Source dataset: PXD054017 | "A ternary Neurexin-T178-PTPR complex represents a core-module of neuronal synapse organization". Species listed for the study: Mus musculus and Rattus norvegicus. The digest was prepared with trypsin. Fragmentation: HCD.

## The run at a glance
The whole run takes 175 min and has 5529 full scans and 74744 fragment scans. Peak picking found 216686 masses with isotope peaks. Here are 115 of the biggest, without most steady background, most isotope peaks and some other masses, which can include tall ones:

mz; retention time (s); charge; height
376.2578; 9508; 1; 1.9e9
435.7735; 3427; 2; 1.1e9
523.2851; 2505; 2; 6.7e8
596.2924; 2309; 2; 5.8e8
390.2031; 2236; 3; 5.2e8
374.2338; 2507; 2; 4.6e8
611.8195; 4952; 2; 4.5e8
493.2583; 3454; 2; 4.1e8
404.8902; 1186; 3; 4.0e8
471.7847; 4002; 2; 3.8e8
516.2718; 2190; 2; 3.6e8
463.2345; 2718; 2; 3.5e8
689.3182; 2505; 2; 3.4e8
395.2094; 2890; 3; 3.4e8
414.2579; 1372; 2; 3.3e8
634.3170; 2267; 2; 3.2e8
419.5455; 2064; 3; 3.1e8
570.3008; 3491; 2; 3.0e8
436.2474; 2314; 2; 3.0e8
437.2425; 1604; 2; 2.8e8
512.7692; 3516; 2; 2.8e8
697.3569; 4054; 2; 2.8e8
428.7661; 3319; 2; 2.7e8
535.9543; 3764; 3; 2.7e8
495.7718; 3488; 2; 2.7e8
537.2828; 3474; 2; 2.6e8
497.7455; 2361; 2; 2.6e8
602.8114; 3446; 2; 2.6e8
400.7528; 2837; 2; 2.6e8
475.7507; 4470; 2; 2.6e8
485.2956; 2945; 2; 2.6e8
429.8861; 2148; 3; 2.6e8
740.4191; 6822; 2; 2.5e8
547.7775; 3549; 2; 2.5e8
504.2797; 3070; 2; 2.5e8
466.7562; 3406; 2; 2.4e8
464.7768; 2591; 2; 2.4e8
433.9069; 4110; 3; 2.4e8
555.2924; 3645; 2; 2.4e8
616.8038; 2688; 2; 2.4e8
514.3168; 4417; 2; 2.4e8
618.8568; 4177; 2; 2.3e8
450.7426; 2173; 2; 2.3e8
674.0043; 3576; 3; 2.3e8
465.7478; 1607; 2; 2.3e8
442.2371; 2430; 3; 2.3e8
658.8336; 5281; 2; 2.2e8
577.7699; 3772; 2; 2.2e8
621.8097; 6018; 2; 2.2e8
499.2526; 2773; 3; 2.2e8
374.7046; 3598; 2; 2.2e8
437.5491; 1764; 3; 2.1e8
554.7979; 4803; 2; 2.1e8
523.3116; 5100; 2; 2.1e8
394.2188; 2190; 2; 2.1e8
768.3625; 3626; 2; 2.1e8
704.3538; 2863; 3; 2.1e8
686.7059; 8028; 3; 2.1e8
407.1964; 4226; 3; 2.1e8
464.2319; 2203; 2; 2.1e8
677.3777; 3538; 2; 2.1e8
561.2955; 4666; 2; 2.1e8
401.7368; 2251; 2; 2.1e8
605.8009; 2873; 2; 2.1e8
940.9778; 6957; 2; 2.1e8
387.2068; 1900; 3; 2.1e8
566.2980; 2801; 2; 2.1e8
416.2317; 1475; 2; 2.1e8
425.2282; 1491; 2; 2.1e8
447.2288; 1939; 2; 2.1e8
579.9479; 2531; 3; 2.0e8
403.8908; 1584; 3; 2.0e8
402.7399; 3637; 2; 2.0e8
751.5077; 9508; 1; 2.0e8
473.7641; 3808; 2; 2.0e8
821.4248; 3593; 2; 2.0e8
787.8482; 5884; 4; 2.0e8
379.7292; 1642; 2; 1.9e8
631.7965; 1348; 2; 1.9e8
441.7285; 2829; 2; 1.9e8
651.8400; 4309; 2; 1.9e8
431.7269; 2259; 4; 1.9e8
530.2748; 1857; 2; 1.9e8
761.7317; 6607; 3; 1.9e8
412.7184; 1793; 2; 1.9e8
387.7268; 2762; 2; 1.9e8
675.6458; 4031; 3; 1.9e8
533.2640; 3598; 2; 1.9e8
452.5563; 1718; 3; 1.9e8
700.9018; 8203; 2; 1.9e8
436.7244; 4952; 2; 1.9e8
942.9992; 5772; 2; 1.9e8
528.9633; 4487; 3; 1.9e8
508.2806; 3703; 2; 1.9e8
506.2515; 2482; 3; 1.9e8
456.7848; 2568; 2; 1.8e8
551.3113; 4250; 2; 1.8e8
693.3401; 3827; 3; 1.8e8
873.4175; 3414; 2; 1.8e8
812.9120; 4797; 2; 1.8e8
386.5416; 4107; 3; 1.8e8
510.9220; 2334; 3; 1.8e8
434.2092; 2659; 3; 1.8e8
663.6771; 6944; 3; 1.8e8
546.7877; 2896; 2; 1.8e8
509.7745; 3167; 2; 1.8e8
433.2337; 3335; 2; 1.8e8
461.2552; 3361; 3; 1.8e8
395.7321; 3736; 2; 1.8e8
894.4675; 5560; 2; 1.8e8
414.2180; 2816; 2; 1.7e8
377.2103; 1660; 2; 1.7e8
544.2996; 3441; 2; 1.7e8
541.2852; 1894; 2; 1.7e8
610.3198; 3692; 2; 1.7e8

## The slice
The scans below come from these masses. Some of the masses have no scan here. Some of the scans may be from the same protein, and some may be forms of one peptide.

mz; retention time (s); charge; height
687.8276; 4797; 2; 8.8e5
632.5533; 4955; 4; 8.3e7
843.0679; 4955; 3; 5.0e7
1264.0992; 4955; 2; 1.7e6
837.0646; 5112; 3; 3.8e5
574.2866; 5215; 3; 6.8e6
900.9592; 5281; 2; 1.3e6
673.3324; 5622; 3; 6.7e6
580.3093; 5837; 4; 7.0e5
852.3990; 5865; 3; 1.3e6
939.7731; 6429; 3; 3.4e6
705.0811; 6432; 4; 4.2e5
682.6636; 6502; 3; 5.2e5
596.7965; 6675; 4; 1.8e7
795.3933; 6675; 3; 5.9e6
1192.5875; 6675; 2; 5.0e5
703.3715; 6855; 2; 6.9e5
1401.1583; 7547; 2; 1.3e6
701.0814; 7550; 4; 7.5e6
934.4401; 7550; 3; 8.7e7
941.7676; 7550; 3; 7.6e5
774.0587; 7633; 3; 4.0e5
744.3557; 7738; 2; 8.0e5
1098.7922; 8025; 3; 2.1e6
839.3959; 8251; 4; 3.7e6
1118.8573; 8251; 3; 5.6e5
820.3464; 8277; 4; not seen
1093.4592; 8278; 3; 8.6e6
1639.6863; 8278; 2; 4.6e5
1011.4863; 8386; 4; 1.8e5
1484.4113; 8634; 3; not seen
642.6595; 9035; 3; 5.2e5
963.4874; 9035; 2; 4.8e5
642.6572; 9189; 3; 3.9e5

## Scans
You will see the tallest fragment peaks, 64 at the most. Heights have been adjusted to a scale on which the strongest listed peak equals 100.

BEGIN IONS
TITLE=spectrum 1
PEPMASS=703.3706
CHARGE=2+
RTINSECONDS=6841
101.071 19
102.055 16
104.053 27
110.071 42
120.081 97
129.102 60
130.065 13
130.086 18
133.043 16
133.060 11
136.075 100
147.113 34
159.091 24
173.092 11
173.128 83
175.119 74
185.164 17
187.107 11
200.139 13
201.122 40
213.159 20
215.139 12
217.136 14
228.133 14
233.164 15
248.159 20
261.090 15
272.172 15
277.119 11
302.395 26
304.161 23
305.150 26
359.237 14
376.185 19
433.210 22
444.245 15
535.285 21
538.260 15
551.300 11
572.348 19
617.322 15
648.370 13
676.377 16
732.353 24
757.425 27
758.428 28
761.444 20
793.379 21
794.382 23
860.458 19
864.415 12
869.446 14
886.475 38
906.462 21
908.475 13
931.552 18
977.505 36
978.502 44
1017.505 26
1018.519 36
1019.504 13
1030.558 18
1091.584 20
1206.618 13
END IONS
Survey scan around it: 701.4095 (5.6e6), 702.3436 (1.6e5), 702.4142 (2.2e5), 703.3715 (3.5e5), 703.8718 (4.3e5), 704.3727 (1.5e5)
Candidate peptides:
1. [Formyl]-LYAGLKDLAEER (fairly high, 85%)
2. anything else (very low, 15%)
Protein: Spectrin beta chain, non-erythrocytic 1 (Sptbn1, Q62261)
Annotation: immonium E 102.055, immonium Y 136.075, y(1) 175.119, y(2) 304.161, b(2) 305.150, b(3) 376.185, b(4) 433.210, y(10)^2 551.300, y(5) 617.322, y(6) 732.353, y(7) 860.458, y(9) 1030.558

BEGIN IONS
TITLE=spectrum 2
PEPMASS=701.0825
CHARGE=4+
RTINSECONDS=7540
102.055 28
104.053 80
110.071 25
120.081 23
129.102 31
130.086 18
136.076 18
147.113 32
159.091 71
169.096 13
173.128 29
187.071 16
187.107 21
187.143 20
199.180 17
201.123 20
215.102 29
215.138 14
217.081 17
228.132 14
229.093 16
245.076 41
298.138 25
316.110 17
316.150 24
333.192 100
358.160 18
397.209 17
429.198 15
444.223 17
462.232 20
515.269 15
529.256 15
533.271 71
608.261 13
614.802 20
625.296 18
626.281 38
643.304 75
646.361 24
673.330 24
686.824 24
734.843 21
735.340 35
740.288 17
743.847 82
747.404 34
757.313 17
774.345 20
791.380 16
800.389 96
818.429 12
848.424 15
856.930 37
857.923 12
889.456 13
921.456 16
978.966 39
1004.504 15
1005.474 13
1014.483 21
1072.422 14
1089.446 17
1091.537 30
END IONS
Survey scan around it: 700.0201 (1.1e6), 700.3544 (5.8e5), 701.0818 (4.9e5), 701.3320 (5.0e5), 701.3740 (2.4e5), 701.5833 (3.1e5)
Candidate peptides:
1. VDTVNNMADELINSGHSDAATIAEWK (high, 99%)
Protein: Spectrin beta chain, non-erythrocytic 1 (Sptbn1, Q62261)
Annotation: immonium E 102.055, immonium M 104.053, immonium H 110.071, y(1)-H2O 129.102, y(1)-NH3 130.086, y(1) 147.113, immonium W 159.091, internal TV-CO 173.128, internal AD 187.071, a(2) 187.107, internal TI-CO 187.143, internal TV 201.123, b(2) 215.102, internal TI 215.138, internal DT 217.081, internal IN 228.132, internal NN 229.093, internal DE 245.076, b(3)-H2O 298.138, internal ADE 316.110, b(3) 316.150, y(2) 333.192, internal DEL 358.160, b(4)-H2O 397.209, internal ADEL 429.198, y(3)-H2O 444.223, y(3) 462.232, b(5) 529.256, y(4) 533.271, y(11)^2 614.802, b(6)-H2O 625.296, b(6)-NH3 626.281, b(6) 643.304, y(5) 646.361, y(13)^2 686.824, y(14)-H2O^2 734.843, y(14)-NH3^2 735.340, y(14)^2 743.847, y(6) 747.404, b(7)-NH3 757.313, b(7) 774.345, y(15)-H2O^2 791.380, y(15)^2 800.389, y(7) 818.429, y(16)-NH3^2 848.424, y(16)^2 856.930, y(17)^2 921.456, y(18)^2 978.966, y(9) 1004.504, y(19)-H2O^2 1005.474, y(19)^2 1014.483, b(10)-NH3 1072.422, b(10) 1089.446, y(10) 1091.537

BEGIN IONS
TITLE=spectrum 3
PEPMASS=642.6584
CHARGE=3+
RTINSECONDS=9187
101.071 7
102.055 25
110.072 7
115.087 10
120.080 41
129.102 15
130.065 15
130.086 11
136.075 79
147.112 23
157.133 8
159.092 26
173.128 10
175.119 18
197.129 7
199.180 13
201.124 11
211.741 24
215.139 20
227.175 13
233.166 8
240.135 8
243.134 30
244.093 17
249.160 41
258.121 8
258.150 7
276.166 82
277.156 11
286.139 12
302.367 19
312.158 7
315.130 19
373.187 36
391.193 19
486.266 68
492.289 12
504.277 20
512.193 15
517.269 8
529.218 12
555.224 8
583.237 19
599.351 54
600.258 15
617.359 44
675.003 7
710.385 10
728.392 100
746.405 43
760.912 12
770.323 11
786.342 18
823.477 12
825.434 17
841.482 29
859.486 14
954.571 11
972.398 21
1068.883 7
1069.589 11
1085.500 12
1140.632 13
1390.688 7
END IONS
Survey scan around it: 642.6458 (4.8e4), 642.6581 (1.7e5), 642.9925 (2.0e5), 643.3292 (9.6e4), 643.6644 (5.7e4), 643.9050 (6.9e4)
Candidate peptides: no reliable match

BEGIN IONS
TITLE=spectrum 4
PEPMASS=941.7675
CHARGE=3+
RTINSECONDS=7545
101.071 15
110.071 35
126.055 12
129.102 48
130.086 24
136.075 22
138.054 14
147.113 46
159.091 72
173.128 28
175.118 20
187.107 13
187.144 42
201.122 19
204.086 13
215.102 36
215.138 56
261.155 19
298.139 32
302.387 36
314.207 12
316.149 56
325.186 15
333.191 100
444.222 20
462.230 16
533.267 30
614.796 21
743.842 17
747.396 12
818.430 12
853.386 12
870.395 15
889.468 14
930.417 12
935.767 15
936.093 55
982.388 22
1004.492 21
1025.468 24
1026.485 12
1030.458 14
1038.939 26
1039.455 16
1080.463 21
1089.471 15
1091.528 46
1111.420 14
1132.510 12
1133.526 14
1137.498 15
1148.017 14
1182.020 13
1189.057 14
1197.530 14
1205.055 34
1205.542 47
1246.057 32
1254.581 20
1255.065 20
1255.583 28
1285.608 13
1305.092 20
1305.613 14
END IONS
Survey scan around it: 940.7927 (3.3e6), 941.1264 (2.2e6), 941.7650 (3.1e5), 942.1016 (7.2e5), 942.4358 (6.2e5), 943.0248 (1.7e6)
Relative to scan 2, this peptide measures about 21.98 Da heavier. The peaks in common include scan 2's y(3), y(4), y(6), y(7), y(9), y(10), y(11)^2 and y(14)^2. Shifted by that mass, divided by the ion's charge: that scan's b(10) to 1111.420, y(19)^2 to 1025.468.
Candidate peptides:
1. VDTVNNMADELINSGHSDAATIAEWK, carrying a sodium ion in place of a proton (+21.982 Da) at an undetermined site (fairly high, 90%)
Protein: Spectrin beta chain, non-erythrocytic 1 (Sptbn1, Q62261)
Annotation: immonium H 110.071, y(1)-H2O 129.102, y(1)-NH3 130.086, y(1) 147.113, immonium W 159.091, internal TV-CO 173.128, a(2) 187.107, internal TI-CO 187.144, internal TV 201.122, b(2) 215.102, internal TI 215.138, b(3)-H2O 298.139, b(3) 316.149, y(2) 333.191, y(3)-H2O 444.222, y(3) 462.230, y(4) 533.267, y(11)^2 614.796, y(14)^2 743.842, y(6) 747.396, y(7) 818.430, y(24)^3 870.395, y(8) 889.468, parent-H2O^3 935.767, parent-NH3^3 936.093, y(9) 1004.492, y(19)^2 1025.468, b(20)^2 1038.939, b(20)^2 isotope 1039.455, b(21)-H2O^2 1080.463, b(21)^2 1089.471, y(10) 1091.528, b(10) 1111.420, b(22)-NH3^2 1137.498, y(21)^2 1148.017, y(22)^2 1205.055, y(22)^2 isotope 1205.542, b(24)^2 1246.057, y(23)^2 1254.581, y(23)^2 isotope 1255.065, y(23)^2 2nd isotope 1255.583, y(12) 1285.608, y(24)^2 1305.092, y(24)^2 isotope 1305.613

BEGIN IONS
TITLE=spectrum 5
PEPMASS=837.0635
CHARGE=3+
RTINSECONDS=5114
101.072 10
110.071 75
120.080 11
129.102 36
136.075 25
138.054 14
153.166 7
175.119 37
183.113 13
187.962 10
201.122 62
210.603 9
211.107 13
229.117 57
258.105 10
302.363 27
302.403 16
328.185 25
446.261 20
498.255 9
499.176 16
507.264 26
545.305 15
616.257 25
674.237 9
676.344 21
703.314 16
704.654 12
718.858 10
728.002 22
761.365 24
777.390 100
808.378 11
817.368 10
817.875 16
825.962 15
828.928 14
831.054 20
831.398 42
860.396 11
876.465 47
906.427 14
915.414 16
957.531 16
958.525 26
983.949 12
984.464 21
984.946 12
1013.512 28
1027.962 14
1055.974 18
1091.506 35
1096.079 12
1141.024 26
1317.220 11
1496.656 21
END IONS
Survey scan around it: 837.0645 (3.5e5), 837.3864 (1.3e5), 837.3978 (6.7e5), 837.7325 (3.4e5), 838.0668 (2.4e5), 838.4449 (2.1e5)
Candidate peptides:
1. EVVAGSHELGQD[Dehydrated]YEHVTMLQER (very low, 35%)
2. EVVAGSHE[Dehydrated]LGQDYEHVTMLQER (very low, 25%)
3. EVVAGSHELGQDYE[Dehydrated]HVTMLQER (very low, 25%)
4. anything else (very low, 15%)
Too few site-determining ions to place the modification firmly.
Protein: Spectrin beta chain, non-erythrocytic 1 (Sptbn1, Q62261)
Annotation under the best match: immonium Q 101.072, immonium H 110.071, immonium Y 136.075, y(1) 175.119, a(2) 201.122, b(2)-H2O 211.107, b(2) 229.117, internal QE 258.105, b(3) 328.185, y(8)-H2O^2 498.255, y(8)^2 507.264, y(4) 545.305, y(5) 676.344, y(19)^3 728.002, y(6) 777.390, b(15)-H2O^2 808.378, b(15)^2 817.368, b(15)^2 isotope 817.875, parent-H2O^3 831.054, parent-NH3^3 831.398, y(7) 876.465, y(15)-H2O^2 906.427, y(15)^2 915.414, y(16)^2 983.949, y(16)^2 isotope 984.464, y(8) 1013.512, y(18)^2 1055.974, y(19)^2 1091.506, y(20)^2 1141.024, b(14) 1496.656

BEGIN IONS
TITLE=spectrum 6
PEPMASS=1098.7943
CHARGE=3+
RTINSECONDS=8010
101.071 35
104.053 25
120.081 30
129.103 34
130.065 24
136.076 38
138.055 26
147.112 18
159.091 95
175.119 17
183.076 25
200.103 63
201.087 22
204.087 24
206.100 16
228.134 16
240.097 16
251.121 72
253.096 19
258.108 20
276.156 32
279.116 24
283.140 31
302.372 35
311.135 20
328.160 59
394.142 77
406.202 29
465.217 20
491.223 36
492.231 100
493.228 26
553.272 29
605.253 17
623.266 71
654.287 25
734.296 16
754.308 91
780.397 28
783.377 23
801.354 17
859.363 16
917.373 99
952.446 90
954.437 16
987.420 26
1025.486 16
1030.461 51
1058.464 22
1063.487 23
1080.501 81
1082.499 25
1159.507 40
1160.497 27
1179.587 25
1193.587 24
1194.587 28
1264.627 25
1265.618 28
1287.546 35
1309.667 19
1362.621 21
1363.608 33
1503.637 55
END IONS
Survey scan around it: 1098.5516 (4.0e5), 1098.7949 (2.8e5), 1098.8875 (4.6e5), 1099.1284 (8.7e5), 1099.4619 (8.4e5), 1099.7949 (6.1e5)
Candidate peptides:
1. AQQYYFDAAEAEAWM[Oxidation]SEQELYMMSEEK (high, 99%)
Protein: Spectrin beta chain, non-erythrocytic 1 (Sptbn1, Q62261)
Annotation: immonium Q 101.071, immonium M 104.053, immonium F 120.081, y(1)-H2O 129.103, y(2)-NH3^2 130.065, immonium Y 136.076, y(1) 147.112, immonium W 159.091, b(2)-NH3 183.076, b(2) 200.103, internal AE 201.087, internal EQ-H2O 240.097, internal EQ 258.108, y(2) 276.156, b(3)-NH3 311.135, b(3) 328.160, internal ELY 406.202, b(4) 491.223, y(4) 492.231, y(4) isotope 493.228, y(5)-H2O 605.253, y(5) 623.266, b(5) 654.287, y(6) 754.308, b(6) 801.354, y(7) 917.373, b(8) 987.420, y(8) 1030.461, b(9) 1058.464, y(9) 1159.507, y(9) isotope 1160.497, y(10) 1287.546, y(12) 1503.637

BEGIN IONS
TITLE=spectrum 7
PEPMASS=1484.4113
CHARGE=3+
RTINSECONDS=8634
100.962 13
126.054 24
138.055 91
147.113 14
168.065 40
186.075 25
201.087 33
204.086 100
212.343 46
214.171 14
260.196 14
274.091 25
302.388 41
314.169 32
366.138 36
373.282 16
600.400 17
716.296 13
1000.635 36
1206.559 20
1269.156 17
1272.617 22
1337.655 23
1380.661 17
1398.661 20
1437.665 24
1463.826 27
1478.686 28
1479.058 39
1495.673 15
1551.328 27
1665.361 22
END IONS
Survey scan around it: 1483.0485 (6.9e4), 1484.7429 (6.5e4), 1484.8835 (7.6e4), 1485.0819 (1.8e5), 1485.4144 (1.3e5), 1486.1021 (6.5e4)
Candidate peptides:
1. AELFTQSC[Carbamidomethyl]ADLDKWLHGLESQIQSDDYGKDLTSVNILLK (low, 60%)
2. anything else (low, 40%)
Protein: Spectrin beta chain, non-erythrocytic 1 (Sptbn1, Q62261), if the peptide is right
Annotation: y(1) 147.113, b(2) 201.087, y(2) 260.196, b(3) 314.169, y(3) 373.282, y(5) 600.400, y(9) 1000.635, b(21)-H2O^2 1206.559, y(13) 1463.826

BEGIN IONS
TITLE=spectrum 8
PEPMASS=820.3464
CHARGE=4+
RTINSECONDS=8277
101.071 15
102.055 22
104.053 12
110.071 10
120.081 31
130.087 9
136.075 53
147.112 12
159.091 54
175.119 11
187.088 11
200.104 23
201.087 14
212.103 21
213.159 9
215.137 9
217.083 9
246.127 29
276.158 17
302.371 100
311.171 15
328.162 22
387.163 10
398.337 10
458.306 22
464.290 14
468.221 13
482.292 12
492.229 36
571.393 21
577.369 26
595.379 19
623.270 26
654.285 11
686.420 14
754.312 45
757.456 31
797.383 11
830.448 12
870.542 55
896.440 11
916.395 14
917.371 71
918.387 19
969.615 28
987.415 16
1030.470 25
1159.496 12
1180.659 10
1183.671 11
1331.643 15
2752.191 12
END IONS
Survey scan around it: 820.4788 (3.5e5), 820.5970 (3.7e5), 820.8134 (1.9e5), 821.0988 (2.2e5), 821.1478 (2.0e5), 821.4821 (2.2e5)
Against scan 6, the neutral mass is about 16.00 Da lighter. Shared peaks include that scan's y(1), y(2), y(4), y(5), y(6), y(7), y(8) and y(9).
Candidate peptides:
1. AQQYYFDAAEAEAWMSEQELYMMSEEK (high, 99%)
Protein: Spectrin beta chain, non-erythrocytic 1 (Sptbn1, Q62261)
Annotation: immonium Q 101.071, immonium E 102.055, immonium M 104.053, immonium F 120.081, y(1)-NH3 130.087, immonium Y 136.075, y(1) 147.112, immonium W 159.091, b(2) 200.104, internal AE 201.087, internal SE 217.083, y(2) 276.158, b(3) 328.162, internal EAW 387.163, y(4) 492.229, y(5) 623.270, b(5) 654.285, y(6) 754.312, b(7) 916.395, y(7) 917.371, y(7) isotope 918.387, b(8) 987.415, y(8) 1030.470, y(9) 1159.496
Another precursor seems to contribute: APVITIPQSSVSPNVVIADLGLIR, charge 3, m/z 820.48; its peaks: y(1) 175.119, y(4) 458.306, b(5) 482.292, y(5) 571.393, b(6) 595.379, y(6) 686.420, y(7) 757.456, y(8) 870.542, y(9) 969.615, b(12) 1180.659

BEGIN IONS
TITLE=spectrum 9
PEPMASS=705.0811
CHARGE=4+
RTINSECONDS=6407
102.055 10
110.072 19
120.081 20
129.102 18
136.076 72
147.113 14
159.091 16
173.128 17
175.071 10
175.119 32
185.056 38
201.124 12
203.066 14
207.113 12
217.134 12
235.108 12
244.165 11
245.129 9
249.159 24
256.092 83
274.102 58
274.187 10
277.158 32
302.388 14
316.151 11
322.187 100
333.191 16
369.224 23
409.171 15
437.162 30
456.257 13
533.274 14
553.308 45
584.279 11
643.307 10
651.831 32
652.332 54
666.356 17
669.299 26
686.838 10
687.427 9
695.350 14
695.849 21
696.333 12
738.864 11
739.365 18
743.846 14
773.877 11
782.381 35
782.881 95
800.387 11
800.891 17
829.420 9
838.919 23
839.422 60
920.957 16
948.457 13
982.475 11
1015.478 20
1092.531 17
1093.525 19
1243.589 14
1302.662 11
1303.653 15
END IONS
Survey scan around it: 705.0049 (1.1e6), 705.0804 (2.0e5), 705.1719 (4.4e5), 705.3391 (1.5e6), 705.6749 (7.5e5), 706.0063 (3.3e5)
Against scan 2, the neutral mass is about 15.99 Da heavier. The peaks in common include scan 2's b(3), b(6), y(1), y(2), y(4), y(13)^2, y(14)^2 and y(15)^2.
Candidate peptides:
1. VDTVNNM[Oxidation]ADELINSGHSDAATIAEWK (fairly high, 90%)
Protein: Spectrin beta chain, non-erythrocytic 1 (Sptbn1, Q62261)
Annotation: immonium E 102.055, immonium H 110.072, y(1)-H2O 129.102, y(1) 147.113, immonium W 159.091, b(3) 316.151, y(2) 333.191, y(4) 533.274, b(6) 643.307, y(13)^2 686.838, y(14)^2 743.846, y(15)^2 800.387, y(15)^2 isotope 800.891
Another precursor seems to contribute: DSAYISSSPLGSHQVFDFR, charge 3, m/z 705.00; its peaks: y(1) 175.119, b(2) 203.066, b(3) 274.102, y(2) 322.187, b(4) 437.162, y(4) 584.279, y(7) 948.457, y(9) 1092.531, y(11) 1302.662

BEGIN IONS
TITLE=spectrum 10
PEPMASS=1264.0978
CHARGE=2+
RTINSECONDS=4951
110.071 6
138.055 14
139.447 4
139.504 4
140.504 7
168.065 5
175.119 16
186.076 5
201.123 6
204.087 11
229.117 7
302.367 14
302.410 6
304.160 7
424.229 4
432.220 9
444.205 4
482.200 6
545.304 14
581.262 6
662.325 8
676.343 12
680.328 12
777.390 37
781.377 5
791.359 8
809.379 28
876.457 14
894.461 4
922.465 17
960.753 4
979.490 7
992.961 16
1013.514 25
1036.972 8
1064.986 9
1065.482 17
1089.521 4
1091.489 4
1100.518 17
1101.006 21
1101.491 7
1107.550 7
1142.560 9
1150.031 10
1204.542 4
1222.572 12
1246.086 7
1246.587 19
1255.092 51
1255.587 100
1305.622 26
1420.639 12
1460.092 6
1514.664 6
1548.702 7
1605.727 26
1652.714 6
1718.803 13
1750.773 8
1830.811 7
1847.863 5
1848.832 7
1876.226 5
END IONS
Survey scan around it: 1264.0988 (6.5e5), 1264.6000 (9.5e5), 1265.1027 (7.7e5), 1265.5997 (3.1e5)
Candidate peptides:
1. EVVAGSHELGQDYEHVTMLQER (high, 99%)
Protein: Spectrin beta chain, non-erythrocytic 1 (Sptbn1, Q62261)
Annotation: immonium H 110.071, y(1) 175.119, a(2) 201.123, b(2) 229.117, y(2) 304.160, y(3) 432.220, y(4) 545.304, b(7)-H2O 662.325, y(5) 676.343, b(7) 680.328, y(6) 777.390, a(8) 781.377, b(8)-H2O 791.359, b(8) 809.379, y(7) 876.457, a(9) 894.461, b(9) 922.465, b(10) 979.490, y(16)^2 992.961, y(8) 1013.514, y(18)^2 1064.986, y(18)^2 isotope 1065.482, b(11)-H2O 1089.521, y(19)-H2O^2 1091.489, y(19)^2 1100.518, y(19)^2 isotope 1101.006, y(19)^2 2nd isotope 1101.491, b(11) 1107.550, y(9) 1142.560, y(20)^2 1150.031, b(12)-H2O 1204.542, b(12) 1222.572, parent-H2O^2 1255.092, parent-NH3^2 1255.587, y(10) 1305.622, y(11) 1420.639, b(14) 1514.664, y(12) 1548.702, y(13) 1605.727, y(14) 1718.803, b(16) 1750.773, y(15)-NH3 1830.811, y(15) 1847.863

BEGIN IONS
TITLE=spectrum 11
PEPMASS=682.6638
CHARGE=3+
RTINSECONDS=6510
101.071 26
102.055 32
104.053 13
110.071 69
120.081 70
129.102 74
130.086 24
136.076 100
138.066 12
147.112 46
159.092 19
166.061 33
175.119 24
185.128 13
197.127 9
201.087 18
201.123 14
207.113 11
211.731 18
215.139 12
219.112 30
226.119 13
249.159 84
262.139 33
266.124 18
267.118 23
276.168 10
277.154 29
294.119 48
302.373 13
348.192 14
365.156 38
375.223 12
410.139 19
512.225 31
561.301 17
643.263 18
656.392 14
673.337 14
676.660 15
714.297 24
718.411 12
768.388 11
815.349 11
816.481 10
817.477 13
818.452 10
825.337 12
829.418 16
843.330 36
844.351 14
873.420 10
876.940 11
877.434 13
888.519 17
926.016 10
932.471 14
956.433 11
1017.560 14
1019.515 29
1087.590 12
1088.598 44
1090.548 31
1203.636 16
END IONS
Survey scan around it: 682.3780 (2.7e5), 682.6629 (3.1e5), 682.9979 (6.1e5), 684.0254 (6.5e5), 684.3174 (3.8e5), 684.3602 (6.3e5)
Candidate peptides:
1. [Formyl]-HQAFMAELASNKEWLDK (fairly high, 85%)
2. anything else (very low, 15%)
Protein: Spectrin beta chain, non-erythrocytic 1 (Sptbn1, Q62261)
Annotation: immonium Q 101.071, immonium E 102.055, immonium M 104.053, immonium H 110.071, immonium F 120.081, y(1)-H2O 129.102, y(1)-NH3 130.086, a(1) 138.066, y(1) 147.112, immonium W 159.092, b(1) 166.061, internal LA 185.128, internal AE 201.087, internal AF 219.112, y(2) 262.139, a(2) 266.124, b(2) 294.119, b(3) 365.156, y(3) 375.223, b(4) 512.225, y(4) 561.301, b(5) 643.263, parent-H2O^3 676.660, b(6) 714.297, b(7)-H2O 825.337, y(15)^2 876.940, y(15)^2 isotope 877.434, y(7) 932.471, b(8) 956.433, y(8) 1019.515, y(9) 1090.548, y(10) 1203.636

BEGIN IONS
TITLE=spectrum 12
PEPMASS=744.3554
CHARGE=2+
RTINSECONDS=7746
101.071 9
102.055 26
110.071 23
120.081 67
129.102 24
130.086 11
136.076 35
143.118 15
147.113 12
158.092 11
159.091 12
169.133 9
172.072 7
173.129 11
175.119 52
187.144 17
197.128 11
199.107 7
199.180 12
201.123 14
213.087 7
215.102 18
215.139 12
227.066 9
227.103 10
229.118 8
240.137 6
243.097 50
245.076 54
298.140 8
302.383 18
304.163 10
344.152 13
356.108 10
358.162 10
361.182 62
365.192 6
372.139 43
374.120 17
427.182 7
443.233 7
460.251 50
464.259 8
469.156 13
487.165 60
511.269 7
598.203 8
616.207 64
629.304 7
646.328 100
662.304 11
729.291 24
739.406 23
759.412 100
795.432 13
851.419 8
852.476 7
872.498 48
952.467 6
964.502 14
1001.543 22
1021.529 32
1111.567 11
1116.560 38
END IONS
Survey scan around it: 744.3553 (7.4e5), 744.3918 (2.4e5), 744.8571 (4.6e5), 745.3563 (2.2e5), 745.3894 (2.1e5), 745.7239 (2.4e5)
Candidate peptides:
1. [Formyl]-DVEDEILWVGER (fairly high, 90%)
Protein: Spectrin beta chain, non-erythrocytic 1 (Sptbn1, Q62261)
Annotation: immonium E 102.055, y(1)-NH3 158.092, immonium W 159.091, y(1) 175.119, internal VE-CO 201.123, a(2) 215.102, internal ED-H2O 227.066, internal VE 229.118, b(2) 243.097, internal ED 245.076, y(2) 304.163, internal EDE-H2O 356.108, internal DEI 358.162, y(3) 361.182, b(3) 372.139, internal EDE 374.120, y(4) 460.251, b(4)-H2O 469.156, b(4) 487.165, b(5)-H2O 598.203, b(5) 616.207, y(5)-NH3 629.304, y(5) 646.328, b(6) 729.291, y(6) 759.412, y(7) 872.498, y(8) 1001.543, y(9) 1116.560

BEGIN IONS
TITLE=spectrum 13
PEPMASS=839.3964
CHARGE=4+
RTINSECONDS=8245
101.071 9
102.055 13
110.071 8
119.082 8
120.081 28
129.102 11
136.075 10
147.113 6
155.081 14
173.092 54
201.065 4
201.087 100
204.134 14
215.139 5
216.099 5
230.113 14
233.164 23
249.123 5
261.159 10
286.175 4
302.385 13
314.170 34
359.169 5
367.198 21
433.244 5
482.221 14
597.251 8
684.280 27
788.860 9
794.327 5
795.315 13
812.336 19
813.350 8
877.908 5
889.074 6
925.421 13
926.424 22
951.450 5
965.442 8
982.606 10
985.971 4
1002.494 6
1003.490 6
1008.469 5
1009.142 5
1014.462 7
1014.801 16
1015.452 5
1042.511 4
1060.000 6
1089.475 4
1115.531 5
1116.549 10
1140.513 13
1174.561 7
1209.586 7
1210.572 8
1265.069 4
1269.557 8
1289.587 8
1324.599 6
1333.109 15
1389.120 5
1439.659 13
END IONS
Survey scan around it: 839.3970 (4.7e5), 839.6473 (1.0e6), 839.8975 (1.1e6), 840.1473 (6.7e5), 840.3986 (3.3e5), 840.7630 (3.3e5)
Candidate peptides:
1. AELFTQSC[Carbamidomethyl]ADLDKWLHGLESQIQSDDYGK (high, 99%)
Protein: Spectrin beta chain, non-erythrocytic 1 (Sptbn1, Q62261)
Annotation: immonium Q 101.071, immonium E 102.055, immonium H 110.071, immonium F 120.081, y(1)-H2O 129.102, immonium Y 136.075, y(1) 147.113, a(2) 173.092, b(2) 201.087, y(2) 204.134, internal QS 216.099, internal TQ 230.113, internal LF-CO 233.164, internal FT 249.123, internal LF 261.159, a(3) 286.175, b(3) 314.170, y(3) 367.198, y(4) 482.221, y(5) 597.251, y(6) 684.280, y(14)^2 788.860, y(7)-H2O 794.327, y(7)-NH3 795.315, y(7) 812.336, y(7) isotope 813.350, y(23)^3 889.074, y(8) 925.421, y(25)^3 965.442, y(17)^2 1002.494, y(26)^3 1014.462, y(26)^3 isotope 1014.801, y(18)^2 1060.000, y(19)^2 1116.549, y(10) 1140.513, y(21)^2 1209.586, y(11) 1269.557, y(22)^2 1289.587, y(23)-NH3^2 1324.599, y(23)^2 1333.109, y(13) 1439.659

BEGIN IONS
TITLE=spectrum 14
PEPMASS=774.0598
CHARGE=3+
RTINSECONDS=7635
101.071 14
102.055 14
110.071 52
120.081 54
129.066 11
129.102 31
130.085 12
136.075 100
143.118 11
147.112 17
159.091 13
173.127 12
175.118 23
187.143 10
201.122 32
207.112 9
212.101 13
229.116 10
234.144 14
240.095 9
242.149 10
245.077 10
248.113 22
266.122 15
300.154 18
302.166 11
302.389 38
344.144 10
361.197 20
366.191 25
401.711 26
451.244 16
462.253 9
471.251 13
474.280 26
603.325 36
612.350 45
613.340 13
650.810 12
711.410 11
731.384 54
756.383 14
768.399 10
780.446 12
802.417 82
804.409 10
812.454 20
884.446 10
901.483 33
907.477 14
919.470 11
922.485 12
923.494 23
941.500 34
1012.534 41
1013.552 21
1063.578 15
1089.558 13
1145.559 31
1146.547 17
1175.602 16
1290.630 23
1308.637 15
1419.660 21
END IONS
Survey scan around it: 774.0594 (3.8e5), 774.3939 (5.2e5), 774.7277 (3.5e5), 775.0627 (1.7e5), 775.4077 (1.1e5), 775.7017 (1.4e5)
Candidate peptides:
1. HQILE[Dehydrated]QAVEDYAETVHQLSK (low, 50%)
2. anything else (low, 50%)
Protein: Spectrin beta chain, non-erythrocytic 1 (Sptbn1, Q62261), if the peptide is right
Annotation: immonium Q 101.071, immonium E 102.055, immonium H 110.071, y(1)-H2O 129.102, y(1)-NH3 130.085, immonium Y 136.075, y(1) 147.112, internal TV-CO 173.127, internal TV 201.122, internal E[Dehydrated]Q-CO 212.101, internal VE 229.116, y(2) 234.144, internal E[Dehydrated]Q 240.095, internal QI 242.149, internal ED 245.077, b(2)-H2O 248.113, b(2) 266.122, internal AVE 300.154, b(5)^2 302.166, internal VED 344.144, b(3)-H2O 361.197, b(6)^2 366.191, b(7)^2 401.711, b(8)^2 451.244, y(8)-H2O^2 462.253, y(8)^2 471.251, b(4)-H2O 474.280, b(5) 603.325, y(5) 612.350, y(6) 711.410, b(6) 731.384, parent-NH3^3 768.399, b(7) 802.417, y(7) 812.454, b(8)-NH3 884.446, b(8) 901.483, y(8)-H2O 923.494, y(8) 941.500, y(9) 1012.534, y(9) isotope 1013.552, b(10) 1145.559, b(10) isotope 1146.547, y(10) 1175.602, y(11) 1290.630, b(11) 1308.637, y(12) 1419.660

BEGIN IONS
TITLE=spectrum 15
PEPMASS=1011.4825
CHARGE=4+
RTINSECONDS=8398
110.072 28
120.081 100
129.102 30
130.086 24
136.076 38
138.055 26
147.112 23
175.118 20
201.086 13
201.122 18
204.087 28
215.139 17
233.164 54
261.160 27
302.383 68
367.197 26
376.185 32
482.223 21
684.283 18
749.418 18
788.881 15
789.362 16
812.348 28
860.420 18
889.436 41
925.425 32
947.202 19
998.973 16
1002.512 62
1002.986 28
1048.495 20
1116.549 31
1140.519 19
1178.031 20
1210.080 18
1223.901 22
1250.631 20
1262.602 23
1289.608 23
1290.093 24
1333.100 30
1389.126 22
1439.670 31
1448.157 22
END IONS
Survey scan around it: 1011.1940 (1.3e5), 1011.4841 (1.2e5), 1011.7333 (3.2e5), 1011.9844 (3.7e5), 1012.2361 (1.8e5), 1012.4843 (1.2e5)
Compared with scan 13, the neutral mass is about 688.34 Da heavier. Shared peaks include that scan's y(6), y(7), y(8), y(10), y(13), y(19)^2, y(22)^2 and y(23)^2. Moved by the same mass: scan 13's b(2) to 889.436 (b(8) here), b(3) to 1002.512 (b(9) here).
Candidate peptides:
1. LFDANKAELFTQSC[Carbamidomethyl]ADLDKWLHGLESQIQSDDYGK (high, 99%)
Protein: Spectrin beta chain, non-erythrocytic 1 (Sptbn1, Q62261)
Annotation: immonium H 110.072, immonium F 120.081, y(1)-H2O 129.102, y(1)-NH3 130.086, immonium Y 136.076, y(1) 147.112, internal AE 201.086, a(2) 233.164, b(2) 261.160, y(3) 367.197, b(3) 376.185, y(4) 482.223, y(6) 684.283, y(7) 812.348, b(8) 889.436, y(8) 925.425, b(9) 1002.512, y(19)^2 1116.549, y(10) 1140.519, b(11) 1250.631, y(22)^2 1289.608, y(22)^2 isotope 1290.093, y(23)^2 1333.100, y(13) 1439.670

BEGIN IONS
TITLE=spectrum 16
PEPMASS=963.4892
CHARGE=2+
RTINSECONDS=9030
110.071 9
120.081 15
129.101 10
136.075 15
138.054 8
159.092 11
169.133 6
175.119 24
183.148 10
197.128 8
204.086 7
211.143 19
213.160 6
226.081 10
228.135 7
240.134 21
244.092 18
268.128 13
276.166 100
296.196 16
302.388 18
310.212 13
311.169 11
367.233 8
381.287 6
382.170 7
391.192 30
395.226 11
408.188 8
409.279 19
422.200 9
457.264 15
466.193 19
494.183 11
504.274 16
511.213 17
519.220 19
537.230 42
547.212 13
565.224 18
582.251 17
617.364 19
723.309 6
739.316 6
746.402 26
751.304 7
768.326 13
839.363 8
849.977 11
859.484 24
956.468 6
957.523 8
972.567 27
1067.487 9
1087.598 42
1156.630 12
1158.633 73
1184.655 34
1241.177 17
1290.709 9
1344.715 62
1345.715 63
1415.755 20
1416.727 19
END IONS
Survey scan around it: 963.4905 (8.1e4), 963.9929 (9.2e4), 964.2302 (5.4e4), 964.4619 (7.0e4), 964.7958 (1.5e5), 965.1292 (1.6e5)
Candidate peptides:
1. D[Dehydrated]GLNEAWADLLELIDTR (fairly high, 85%)
2. anything else (very low, 15%)
Protein: Spectrin beta chain, non-erythrocytic 1 (Sptbn1, Q62261)
Annotation: immonium W 159.092, y(1) 175.119, internal NE-H2O 226.081, internal LN 228.135, a(3) 240.134, internal NE 244.092, b(3) 268.128, y(2) 276.166, b(4) 382.170, y(3) 391.192, b(5)-NH3 494.183, y(4) 504.274, b(5) 511.213, b(6)-NH3 565.224, b(6) 582.251, y(5) 617.364, y(6) 746.402, b(7)-NH3 751.304, b(7) 768.326, b(8) 839.363, y(7) 859.484, y(8) 972.567, b(10) 1067.487, y(9) 1087.598, y(10) 1158.633, y(11) 1344.715, y(11) isotope 1345.715, y(12) 1415.755

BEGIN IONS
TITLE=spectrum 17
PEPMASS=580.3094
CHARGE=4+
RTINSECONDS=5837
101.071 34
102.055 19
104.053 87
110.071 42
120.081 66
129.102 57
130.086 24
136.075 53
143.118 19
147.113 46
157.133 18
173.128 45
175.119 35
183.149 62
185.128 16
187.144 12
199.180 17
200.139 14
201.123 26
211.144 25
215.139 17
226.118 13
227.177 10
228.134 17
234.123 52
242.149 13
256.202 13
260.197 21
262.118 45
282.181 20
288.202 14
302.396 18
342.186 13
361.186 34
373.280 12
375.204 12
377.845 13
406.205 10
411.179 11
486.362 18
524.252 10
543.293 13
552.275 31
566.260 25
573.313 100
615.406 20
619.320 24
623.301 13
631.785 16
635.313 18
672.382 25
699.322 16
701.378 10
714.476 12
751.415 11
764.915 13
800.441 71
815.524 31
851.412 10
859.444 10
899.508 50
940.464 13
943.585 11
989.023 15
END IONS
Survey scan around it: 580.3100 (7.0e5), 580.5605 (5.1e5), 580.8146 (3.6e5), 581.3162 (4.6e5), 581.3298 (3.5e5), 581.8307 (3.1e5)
Candidate peptides:
1. MPLATSTDHGHNLQTVQ[Deamidated]LLIK (high, 99%)
Protein: Spectrin beta chain, non-erythrocytic 1 (Sptbn1, Q62261)
Annotation: immonium Q 101.071, immonium M 104.053, immonium H 110.071, y(1)-H2O 129.102, y(1)-NH3 130.086, y(1) 147.113, y(3)^2 187.144, y(2) 260.197, internal PLA 282.181, b(3) 342.186, y(3) 373.280, y(4) 486.362, y(15)^3 573.313, y(5) 615.406, b(12)^2 631.785, y(6) 714.476, y(7) 815.524, y(8) 943.585, y(18)^2 989.023

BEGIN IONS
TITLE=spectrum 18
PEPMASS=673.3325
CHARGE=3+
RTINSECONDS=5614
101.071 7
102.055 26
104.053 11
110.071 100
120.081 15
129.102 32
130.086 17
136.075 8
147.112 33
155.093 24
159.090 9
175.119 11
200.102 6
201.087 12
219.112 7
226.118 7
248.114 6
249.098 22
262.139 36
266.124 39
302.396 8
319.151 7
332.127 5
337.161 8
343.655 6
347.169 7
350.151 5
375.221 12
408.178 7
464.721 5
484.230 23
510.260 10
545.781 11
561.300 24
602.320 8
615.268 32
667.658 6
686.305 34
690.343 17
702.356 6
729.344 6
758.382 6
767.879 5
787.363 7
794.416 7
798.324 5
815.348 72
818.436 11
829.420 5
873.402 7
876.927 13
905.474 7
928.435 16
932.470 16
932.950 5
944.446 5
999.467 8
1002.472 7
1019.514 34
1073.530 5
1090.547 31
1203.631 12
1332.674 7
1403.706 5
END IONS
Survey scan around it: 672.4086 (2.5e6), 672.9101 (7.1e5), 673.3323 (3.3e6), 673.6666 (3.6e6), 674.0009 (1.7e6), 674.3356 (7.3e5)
Against scan 11, this peptide measures about 27.99 Da lighter. The peaks in common include scan 11's y(2), y(3), y(4), y(7), y(8), y(9), y(10) and y(15)^2. Shifted by that mass: that scan's b(2) to 266.124, b(3) to 337.161, b(4) to 484.230, b(5) to 615.268, b(6) to 686.305.
Candidate peptides:
1. HQAFMAELASNKEWLDK (high, 99%)
Protein: Spectrin beta chain, non-erythrocytic 1 (Sptbn1, Q62261)
Annotation: immonium Q 101.071, immonium E 102.055, immonium M 104.053, immonium H 110.071, immonium F 120.081, y(1)-H2O 129.102, y(1)-NH3 130.086, y(1) 147.112, immonium W 159.090, internal QA 200.102, internal AE 201.087, internal AF 219.112, b(2)-H2O 248.114, b(2)-NH3 249.098, y(2) 262.139, b(2) 266.124, b(3)-H2O 319.151, internal MAE 332.127, b(3) 337.161, b(6)^2 343.655, internal QAF 347.169, internal AFM 350.151, y(3) 375.221, b(7)^2 408.178, b(8)^2 464.721, b(4) 484.230, y(8)^2 510.260, y(9)^2 545.781, y(4) 561.300, y(10)^2 602.320, b(5) 615.268, parent-NH3^3 667.658, b(6) 686.305, y(5) 690.343, y(12)^2 702.356, b(13)^2 729.344, y(13)^2 767.879, a(7) 787.363, b(7)-NH3 798.324, b(7) 815.348, y(6) 818.436, y(15)^2 876.927, b(8) 928.435, y(7) 932.470, b(9) 999.467, y(8) 1019.514, y(9)-NH3 1073.530, y(9) 1090.547, y(10) 1203.631, y(11) 1332.674, y(12) 1403.706

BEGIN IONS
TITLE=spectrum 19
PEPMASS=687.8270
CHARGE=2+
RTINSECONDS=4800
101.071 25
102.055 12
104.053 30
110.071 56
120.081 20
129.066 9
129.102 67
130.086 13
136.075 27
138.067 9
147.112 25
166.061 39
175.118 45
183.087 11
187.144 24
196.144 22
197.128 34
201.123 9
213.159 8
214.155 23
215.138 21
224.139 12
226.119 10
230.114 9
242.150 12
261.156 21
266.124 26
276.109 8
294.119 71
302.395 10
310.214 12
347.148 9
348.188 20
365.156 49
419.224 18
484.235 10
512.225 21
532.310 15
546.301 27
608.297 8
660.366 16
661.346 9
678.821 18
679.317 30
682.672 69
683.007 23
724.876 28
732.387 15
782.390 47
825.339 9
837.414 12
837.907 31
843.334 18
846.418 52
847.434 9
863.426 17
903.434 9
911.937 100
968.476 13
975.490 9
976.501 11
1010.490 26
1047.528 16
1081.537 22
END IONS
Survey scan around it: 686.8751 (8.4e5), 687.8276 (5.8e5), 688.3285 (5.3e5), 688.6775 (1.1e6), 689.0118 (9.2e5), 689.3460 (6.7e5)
Relative to scan 11, the neutral mass is about 671.33 Da lighter. Recurring here: scan 11's b(1), b(2), b(3), b(4) and y(1). Shifted by that mass: scan 11's y(8) to 348.188 (y(3) here), y(9) to 419.224 (y(4) here), y(10) to 532.310 (y(5) here).
Candidate peptides:
1. [Formyl]-HQAFMAELASNK (fairly high, 90%)
Protein: Spectrin beta chain, non-erythrocytic 1 (Sptbn1, Q62261)
Annotation: immonium Q 101.071, immonium E 102.055, immonium M 104.053, immonium H 110.071, immonium F 120.081, y(1)-H2O 129.102, y(1)-NH3 130.086, a(1) 138.067, y(1) 147.112, b(1) 166.061, y(2) 261.156, a(2) 266.124, b(2)-H2O 276.109, b(2) 294.119, b(3)-H2O 347.148, y(3) 348.188, b(3) 365.156, y(4) 419.224, a(4) 484.235, b(4) 512.225, y(5) 532.310, y(6) 661.346, parent-H2O^2 678.821, parent-NH3^2 679.317, y(7) 732.387, b(7)-H2O 825.339, y(8) 863.426, y(9) 1010.490, y(10) 1081.537

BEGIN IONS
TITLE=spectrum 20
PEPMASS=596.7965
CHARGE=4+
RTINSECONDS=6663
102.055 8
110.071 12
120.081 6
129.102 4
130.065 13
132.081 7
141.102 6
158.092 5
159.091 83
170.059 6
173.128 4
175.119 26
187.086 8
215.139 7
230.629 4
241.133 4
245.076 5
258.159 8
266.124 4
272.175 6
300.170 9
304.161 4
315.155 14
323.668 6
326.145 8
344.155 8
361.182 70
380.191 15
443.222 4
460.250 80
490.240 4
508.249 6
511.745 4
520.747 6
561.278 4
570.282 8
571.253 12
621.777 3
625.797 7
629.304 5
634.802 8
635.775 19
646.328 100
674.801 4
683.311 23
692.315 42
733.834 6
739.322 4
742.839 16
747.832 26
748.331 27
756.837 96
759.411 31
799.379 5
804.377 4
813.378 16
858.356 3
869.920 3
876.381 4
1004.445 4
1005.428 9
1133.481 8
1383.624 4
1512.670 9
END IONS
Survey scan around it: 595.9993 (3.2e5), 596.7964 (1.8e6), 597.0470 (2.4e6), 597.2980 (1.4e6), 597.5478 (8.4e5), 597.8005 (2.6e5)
Relative to scan 12, the neutral mass is about 896.46 Da heavier. Recurring here: scan 12's y(1), y(2), y(3), y(4), y(5) and y(6). Shifted by that mass: that scan's b(4) to 1383.624 (b(11) here), b(5) to 1512.670 (b(12) here).
Candidate peptides:
1. EIHQFNRDVEDEILWVGER (high, 99%)
Protein: Spectrin beta chain, non-erythrocytic 1 (Sptbn1, Q62261)
Annotation: a(1) 102.055, immonium H 110.071, immonium F 120.081, y(1)-NH3 158.092, immonium W 159.091, y(1) 175.119, a(2) 215.139, y(4)^2 230.629, internal ED 245.076, internal HQ 266.124, internal LW-CO 272.175, internal LW 300.170, y(2) 304.161, y(5)-NH3^2 315.155, y(5)^2 323.668, y(3)-NH3 344.155, y(3) 361.182, b(3) 380.191, y(4)-NH3 443.222, y(4) 460.250, b(4)-H2O 490.240, b(4) 508.249, b(8)-H2O^2 511.745, b(8)^2 520.747, b(9)-H2O^2 561.278, b(9)^2 570.282, b(10)-H2O^2 625.797, y(5)-NH3 629.304, b(10)^2 634.802, y(5) 646.328, b(11)-H2O^2 683.311, b(11)^2 692.315, b(12)-H2O^2 747.832, b(12)-H2O^2 isotope 748.331, b(12)^2 756.837, y(6) 759.411, b(13)-H2O^2 804.377, b(13)^2 813.378, b(14)^2 869.920, b(11) 1383.624, b(12) 1512.670

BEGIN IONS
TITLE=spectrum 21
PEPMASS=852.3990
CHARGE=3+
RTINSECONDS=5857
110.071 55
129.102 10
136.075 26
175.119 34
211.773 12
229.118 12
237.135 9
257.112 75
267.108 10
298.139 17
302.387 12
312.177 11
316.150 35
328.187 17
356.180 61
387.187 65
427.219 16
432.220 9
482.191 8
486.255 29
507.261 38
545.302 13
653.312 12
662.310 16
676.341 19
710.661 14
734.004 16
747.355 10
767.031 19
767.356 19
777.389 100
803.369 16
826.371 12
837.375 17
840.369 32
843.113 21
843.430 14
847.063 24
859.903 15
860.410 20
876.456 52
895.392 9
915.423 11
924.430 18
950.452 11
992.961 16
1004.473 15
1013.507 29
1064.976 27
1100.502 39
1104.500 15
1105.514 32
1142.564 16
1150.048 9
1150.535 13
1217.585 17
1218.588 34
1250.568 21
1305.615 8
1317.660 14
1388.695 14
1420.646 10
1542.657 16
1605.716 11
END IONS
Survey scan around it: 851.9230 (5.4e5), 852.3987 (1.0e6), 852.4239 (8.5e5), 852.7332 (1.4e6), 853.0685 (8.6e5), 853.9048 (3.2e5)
Against scan 10, the neutral mass is about 27.99 Da heavier. The peaks in common include that scan's y(9), y(10), y(11), y(13), y(16)^2, y(18)^2, y(19)^2 and y(20)^2. Shifted by that mass: scan 10's b(2) to 257.112, b(8) to 837.375, b(9) to 950.452, b(12) to 1250.568, b(14) to 1542.657.
Candidate peptides:
1. [Formyl]-EVVAGSHELGQDYEHVTMLQER (fairly high, 90%)
Protein: Spectrin beta chain, non-erythrocytic 1 (Sptbn1, Q62261)
Annotation: immonium H 110.071, immonium Y 136.075, y(1) 175.119, a(2) 229.118, internal HV 237.135, b(2) 257.112, internal HE 267.108, a(3) 328.187, b(3) 356.180, b(4) 427.219, y(3) 432.220, y(8)^2 507.261, y(4) 545.302, y(10)^2 653.312, y(5) 676.341, y(19)^3 734.004, y(20)^3 767.031, y(20)^3 isotope 767.356, y(6) 777.389, y(13)^2 803.369, b(8) 837.375, b(15)^2 840.369, y(14)^2 859.903, y(14)^2 isotope 860.410, y(7) 876.456, y(15)-H2O^2 915.423, y(15)^2 924.430, b(9) 950.452, y(16)^2 992.961, y(8) 1013.507, y(18)^2 1064.976, y(19)^2 1100.502, y(9) 1142.564, y(20)^2 1150.048, y(20)^2 isotope 1150.535, b(12) 1250.568, y(10) 1305.615, y(11) 1420.646, b(14) 1542.657, y(13) 1605.716

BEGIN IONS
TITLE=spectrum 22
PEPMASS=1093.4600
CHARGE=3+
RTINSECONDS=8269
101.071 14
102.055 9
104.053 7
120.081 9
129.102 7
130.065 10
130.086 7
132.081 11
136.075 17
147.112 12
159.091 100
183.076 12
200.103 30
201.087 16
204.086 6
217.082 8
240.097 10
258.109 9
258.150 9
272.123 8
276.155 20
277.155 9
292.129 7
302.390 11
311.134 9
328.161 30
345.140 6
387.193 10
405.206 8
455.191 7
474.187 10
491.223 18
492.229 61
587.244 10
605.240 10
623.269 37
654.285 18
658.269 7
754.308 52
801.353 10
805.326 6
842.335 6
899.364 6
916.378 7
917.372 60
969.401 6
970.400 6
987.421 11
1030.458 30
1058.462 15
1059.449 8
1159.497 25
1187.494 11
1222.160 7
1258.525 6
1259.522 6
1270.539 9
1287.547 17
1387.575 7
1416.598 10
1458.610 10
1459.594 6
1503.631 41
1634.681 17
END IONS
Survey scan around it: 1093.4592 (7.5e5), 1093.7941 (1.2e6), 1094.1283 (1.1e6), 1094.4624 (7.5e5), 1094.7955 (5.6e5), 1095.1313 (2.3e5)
Same neutral mass as scan 8, in a different charge state and at about the same time. Recurring here: that scan's y(1), y(2), y(4), y(5), y(6), y(7), y(8) and y(9).
Candidate peptides:
1. AQQYYFDAAEAEAWMSEQELYMMSEEK (high, 99%)
Protein: Spectrin beta chain, non-erythrocytic 1 (Sptbn1, Q62261)
Annotation: immonium Q 101.071, immonium E 102.055, immonium M 104.053, immonium F 120.081, y(1)-H2O 129.102, y(2)-NH3^2 130.065, y(1)-NH3 130.086, immonium Y 136.075, y(1) 147.112, immonium W 159.091, b(2)-NH3 183.076, b(2) 200.103, internal AE 201.087, internal SE 217.082, internal EQ-H2O 240.097, internal EQ 258.109, internal AAE 272.123, y(2) 276.155, internal LY 277.155, internal QY 292.129, b(3)-NH3 311.134, b(3) 328.161, internal SEQ 345.140, internal QYY 455.191, internal SEQE 474.187, b(4) 491.223, y(4) 492.229, y(5) 623.269, b(5) 654.285, y(6) 754.308, b(6) 801.353, b(7)-NH3 899.364, b(7) 916.378, y(7) 917.372, b(8)-H2O 969.401, b(8)-NH3 970.400, b(8) 987.421, y(8) 1030.458, b(9) 1058.462, b(9) isotope 1059.449, y(9) 1159.497, b(10) 1187.494, b(11) 1258.525, b(11) isotope 1259.522, y(10)-NH3 1270.539, y(10) 1287.547, b(12) 1387.575, y(11) 1416.598, b(13) 1458.610, b(13) isotope 1459.594, y(12) 1503.631, y(13) 1634.681

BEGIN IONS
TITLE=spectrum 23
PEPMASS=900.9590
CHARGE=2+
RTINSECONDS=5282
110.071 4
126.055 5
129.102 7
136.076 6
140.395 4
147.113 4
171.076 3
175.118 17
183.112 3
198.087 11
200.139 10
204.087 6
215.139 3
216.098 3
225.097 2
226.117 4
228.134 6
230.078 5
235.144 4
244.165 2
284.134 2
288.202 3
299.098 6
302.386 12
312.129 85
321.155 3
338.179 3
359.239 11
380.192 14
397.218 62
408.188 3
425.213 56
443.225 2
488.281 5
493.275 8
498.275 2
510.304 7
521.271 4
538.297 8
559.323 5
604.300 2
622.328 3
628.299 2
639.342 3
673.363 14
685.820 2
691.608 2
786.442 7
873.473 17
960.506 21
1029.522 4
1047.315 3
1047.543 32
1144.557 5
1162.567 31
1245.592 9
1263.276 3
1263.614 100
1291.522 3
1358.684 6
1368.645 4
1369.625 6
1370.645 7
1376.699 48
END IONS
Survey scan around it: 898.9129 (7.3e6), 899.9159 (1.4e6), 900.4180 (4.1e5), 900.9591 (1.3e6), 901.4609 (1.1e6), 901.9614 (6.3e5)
Candidate peptides:
1. S[Dehydrated]QNIITDSSSLNAEAIR (fairly high, 85%)
2. anything else (very low, 15%)
Protein: Spectrin beta chain, non-erythrocytic 1 (Sptbn1, Q62261)
Annotation: y(1) 175.118, b(2) 198.087, internal NI-CO 200.139, internal IT 215.139, internal NI 228.134, a(3) 284.134, y(2) 288.202, b(3) 312.129, y(3) 359.239, a(4) 397.218, b(4)-NH3 408.188, b(4) 425.213, y(4) 488.281, a(5) 510.304, b(5)-NH3 521.271, b(5) 538.297, y(5) 559.323, b(6) 639.342, y(6) 673.363, y(7) 786.442, y(8) 873.473, y(9) 960.506, y(10)-H2O 1029.522, y(10) 1047.543, y(11)-H2O 1144.557, y(11) 1162.567, y(12) 1263.614, y(13)-H2O 1358.684, y(13) 1376.699

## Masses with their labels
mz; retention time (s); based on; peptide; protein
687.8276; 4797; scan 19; [Formyl]-HQAFMAELASNK; Sptbn1
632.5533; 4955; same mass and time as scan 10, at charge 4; EVVAGSHELGQDYEHVTMLQER; Sptbn1
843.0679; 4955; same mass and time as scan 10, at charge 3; EVVAGSHELGQDYEHVTMLQER; Sptbn1
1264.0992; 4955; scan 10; EVVAGSHELGQDYEHVTMLQER; Sptbn1
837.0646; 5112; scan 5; EVVAGSHELGQD[Dehydrated]YEHVTMLQER (site uncertain); Sptbn1
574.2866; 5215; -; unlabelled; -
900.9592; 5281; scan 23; S[Dehydrated]QNIITDSSSLNAEAIR; Sptbn1
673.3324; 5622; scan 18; HQAFMAELASNKEWLDK; Sptbn1
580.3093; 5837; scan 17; MPLATSTDHGHNLQTVQ[Deamidated]LLIK; Sptbn1
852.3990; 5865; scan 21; [Formyl]-EVVAGSHELGQDYEHVTMLQER; Sptbn1
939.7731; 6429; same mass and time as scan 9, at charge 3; VDTVNNM[Oxidation]ADELINSGHSDAATIAEWK; Sptbn1
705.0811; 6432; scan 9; VDTVNNM[Oxidation]ADELINSGHSDAATIAEWK; Sptbn1
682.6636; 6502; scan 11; [Formyl]-HQAFMAELASNKEWLDK; Sptbn1
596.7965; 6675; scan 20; EIHQFNRDVEDEILWVGER; Sptbn1
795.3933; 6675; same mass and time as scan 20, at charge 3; EIHQFNRDVEDEILWVGER; Sptbn1
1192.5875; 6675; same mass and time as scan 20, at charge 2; EIHQFNRDVEDEILWVGER; Sptbn1
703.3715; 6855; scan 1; [Formyl]-LYAGLKDLAEER; Sptbn1
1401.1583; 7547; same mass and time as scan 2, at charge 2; VDTVNNMADELINSGHSDAATIAEWK; Sptbn1
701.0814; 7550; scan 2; VDTVNNMADELINSGHSDAATIAEWK; Sptbn1
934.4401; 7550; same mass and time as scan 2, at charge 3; VDTVNNMADELINSGHSDAATIAEWK; Sptbn1
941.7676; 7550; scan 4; VDTVNNMADELINSGHSDAATIAEWK + a sodium ion in place of a proton (+21.982 Da) (site open); Sptbn1
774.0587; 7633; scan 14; HQILE[Dehydrated]QAVEDYAETVHQLSK (uncertain); Sptbn1, if the peptide is right
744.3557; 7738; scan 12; [Formyl]-DVEDEILWVGER; Sptbn1
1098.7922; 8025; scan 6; AQQYYFDAAEAEAWM[Oxidation]SEQELYMMSEEK; Sptbn1
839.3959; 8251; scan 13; AELFTQSC[Carbamidomethyl]ADLDKWLHGLESQIQSDDYGK; Sptbn1
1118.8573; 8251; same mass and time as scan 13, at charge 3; AELFTQSC[Carbamidomethyl]ADLDKWLHGLESQIQSDDYGK; Sptbn1
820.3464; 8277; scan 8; AQQYYFDAAEAEAWMSEQELYMMSEEK; Sptbn1
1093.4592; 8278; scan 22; AQQYYFDAAEAEAWMSEQELYMMSEEK; Sptbn1
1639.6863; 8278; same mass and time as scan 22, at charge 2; AQQYYFDAAEAEAWMSEQELYMMSEEK; Sptbn1
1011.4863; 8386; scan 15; LFDANKAELFTQSC[Carbamidomethyl]ADLDKWLHGLESQIQSDDYGK; Sptbn1
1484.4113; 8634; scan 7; AELFTQSC[Carbamidomethyl]ADLDKWLHGLESQIQSDDYGKDLTSVNILLK (uncertain); Sptbn1, if the peptide is right
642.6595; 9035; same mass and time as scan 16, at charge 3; D[Dehydrated]GLNEAWADLLELIDTR; Sptbn1
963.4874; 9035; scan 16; D[Dehydrated]GLNEAWADLLELIDTR; Sptbn1
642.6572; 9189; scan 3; unlabelled; -

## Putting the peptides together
- Scans 1, 2, 4, 5, 6, 8, 9, 10, 11, 12, 13, 15, 16, 17, 18, 19, 20, 21, 22 and 23: 13 peptides of Spectrin beta chain, non-erythrocytic 1 (Sptbn1, Q62261). These scans cover residues 1316-1332, 1376-1410, 1486-1525, 1548-1564, 1594-1620, 1679-1690, 1718-1739 and 1755-1797 of its 2363 residues. Scans 7 and 14 may belong here too.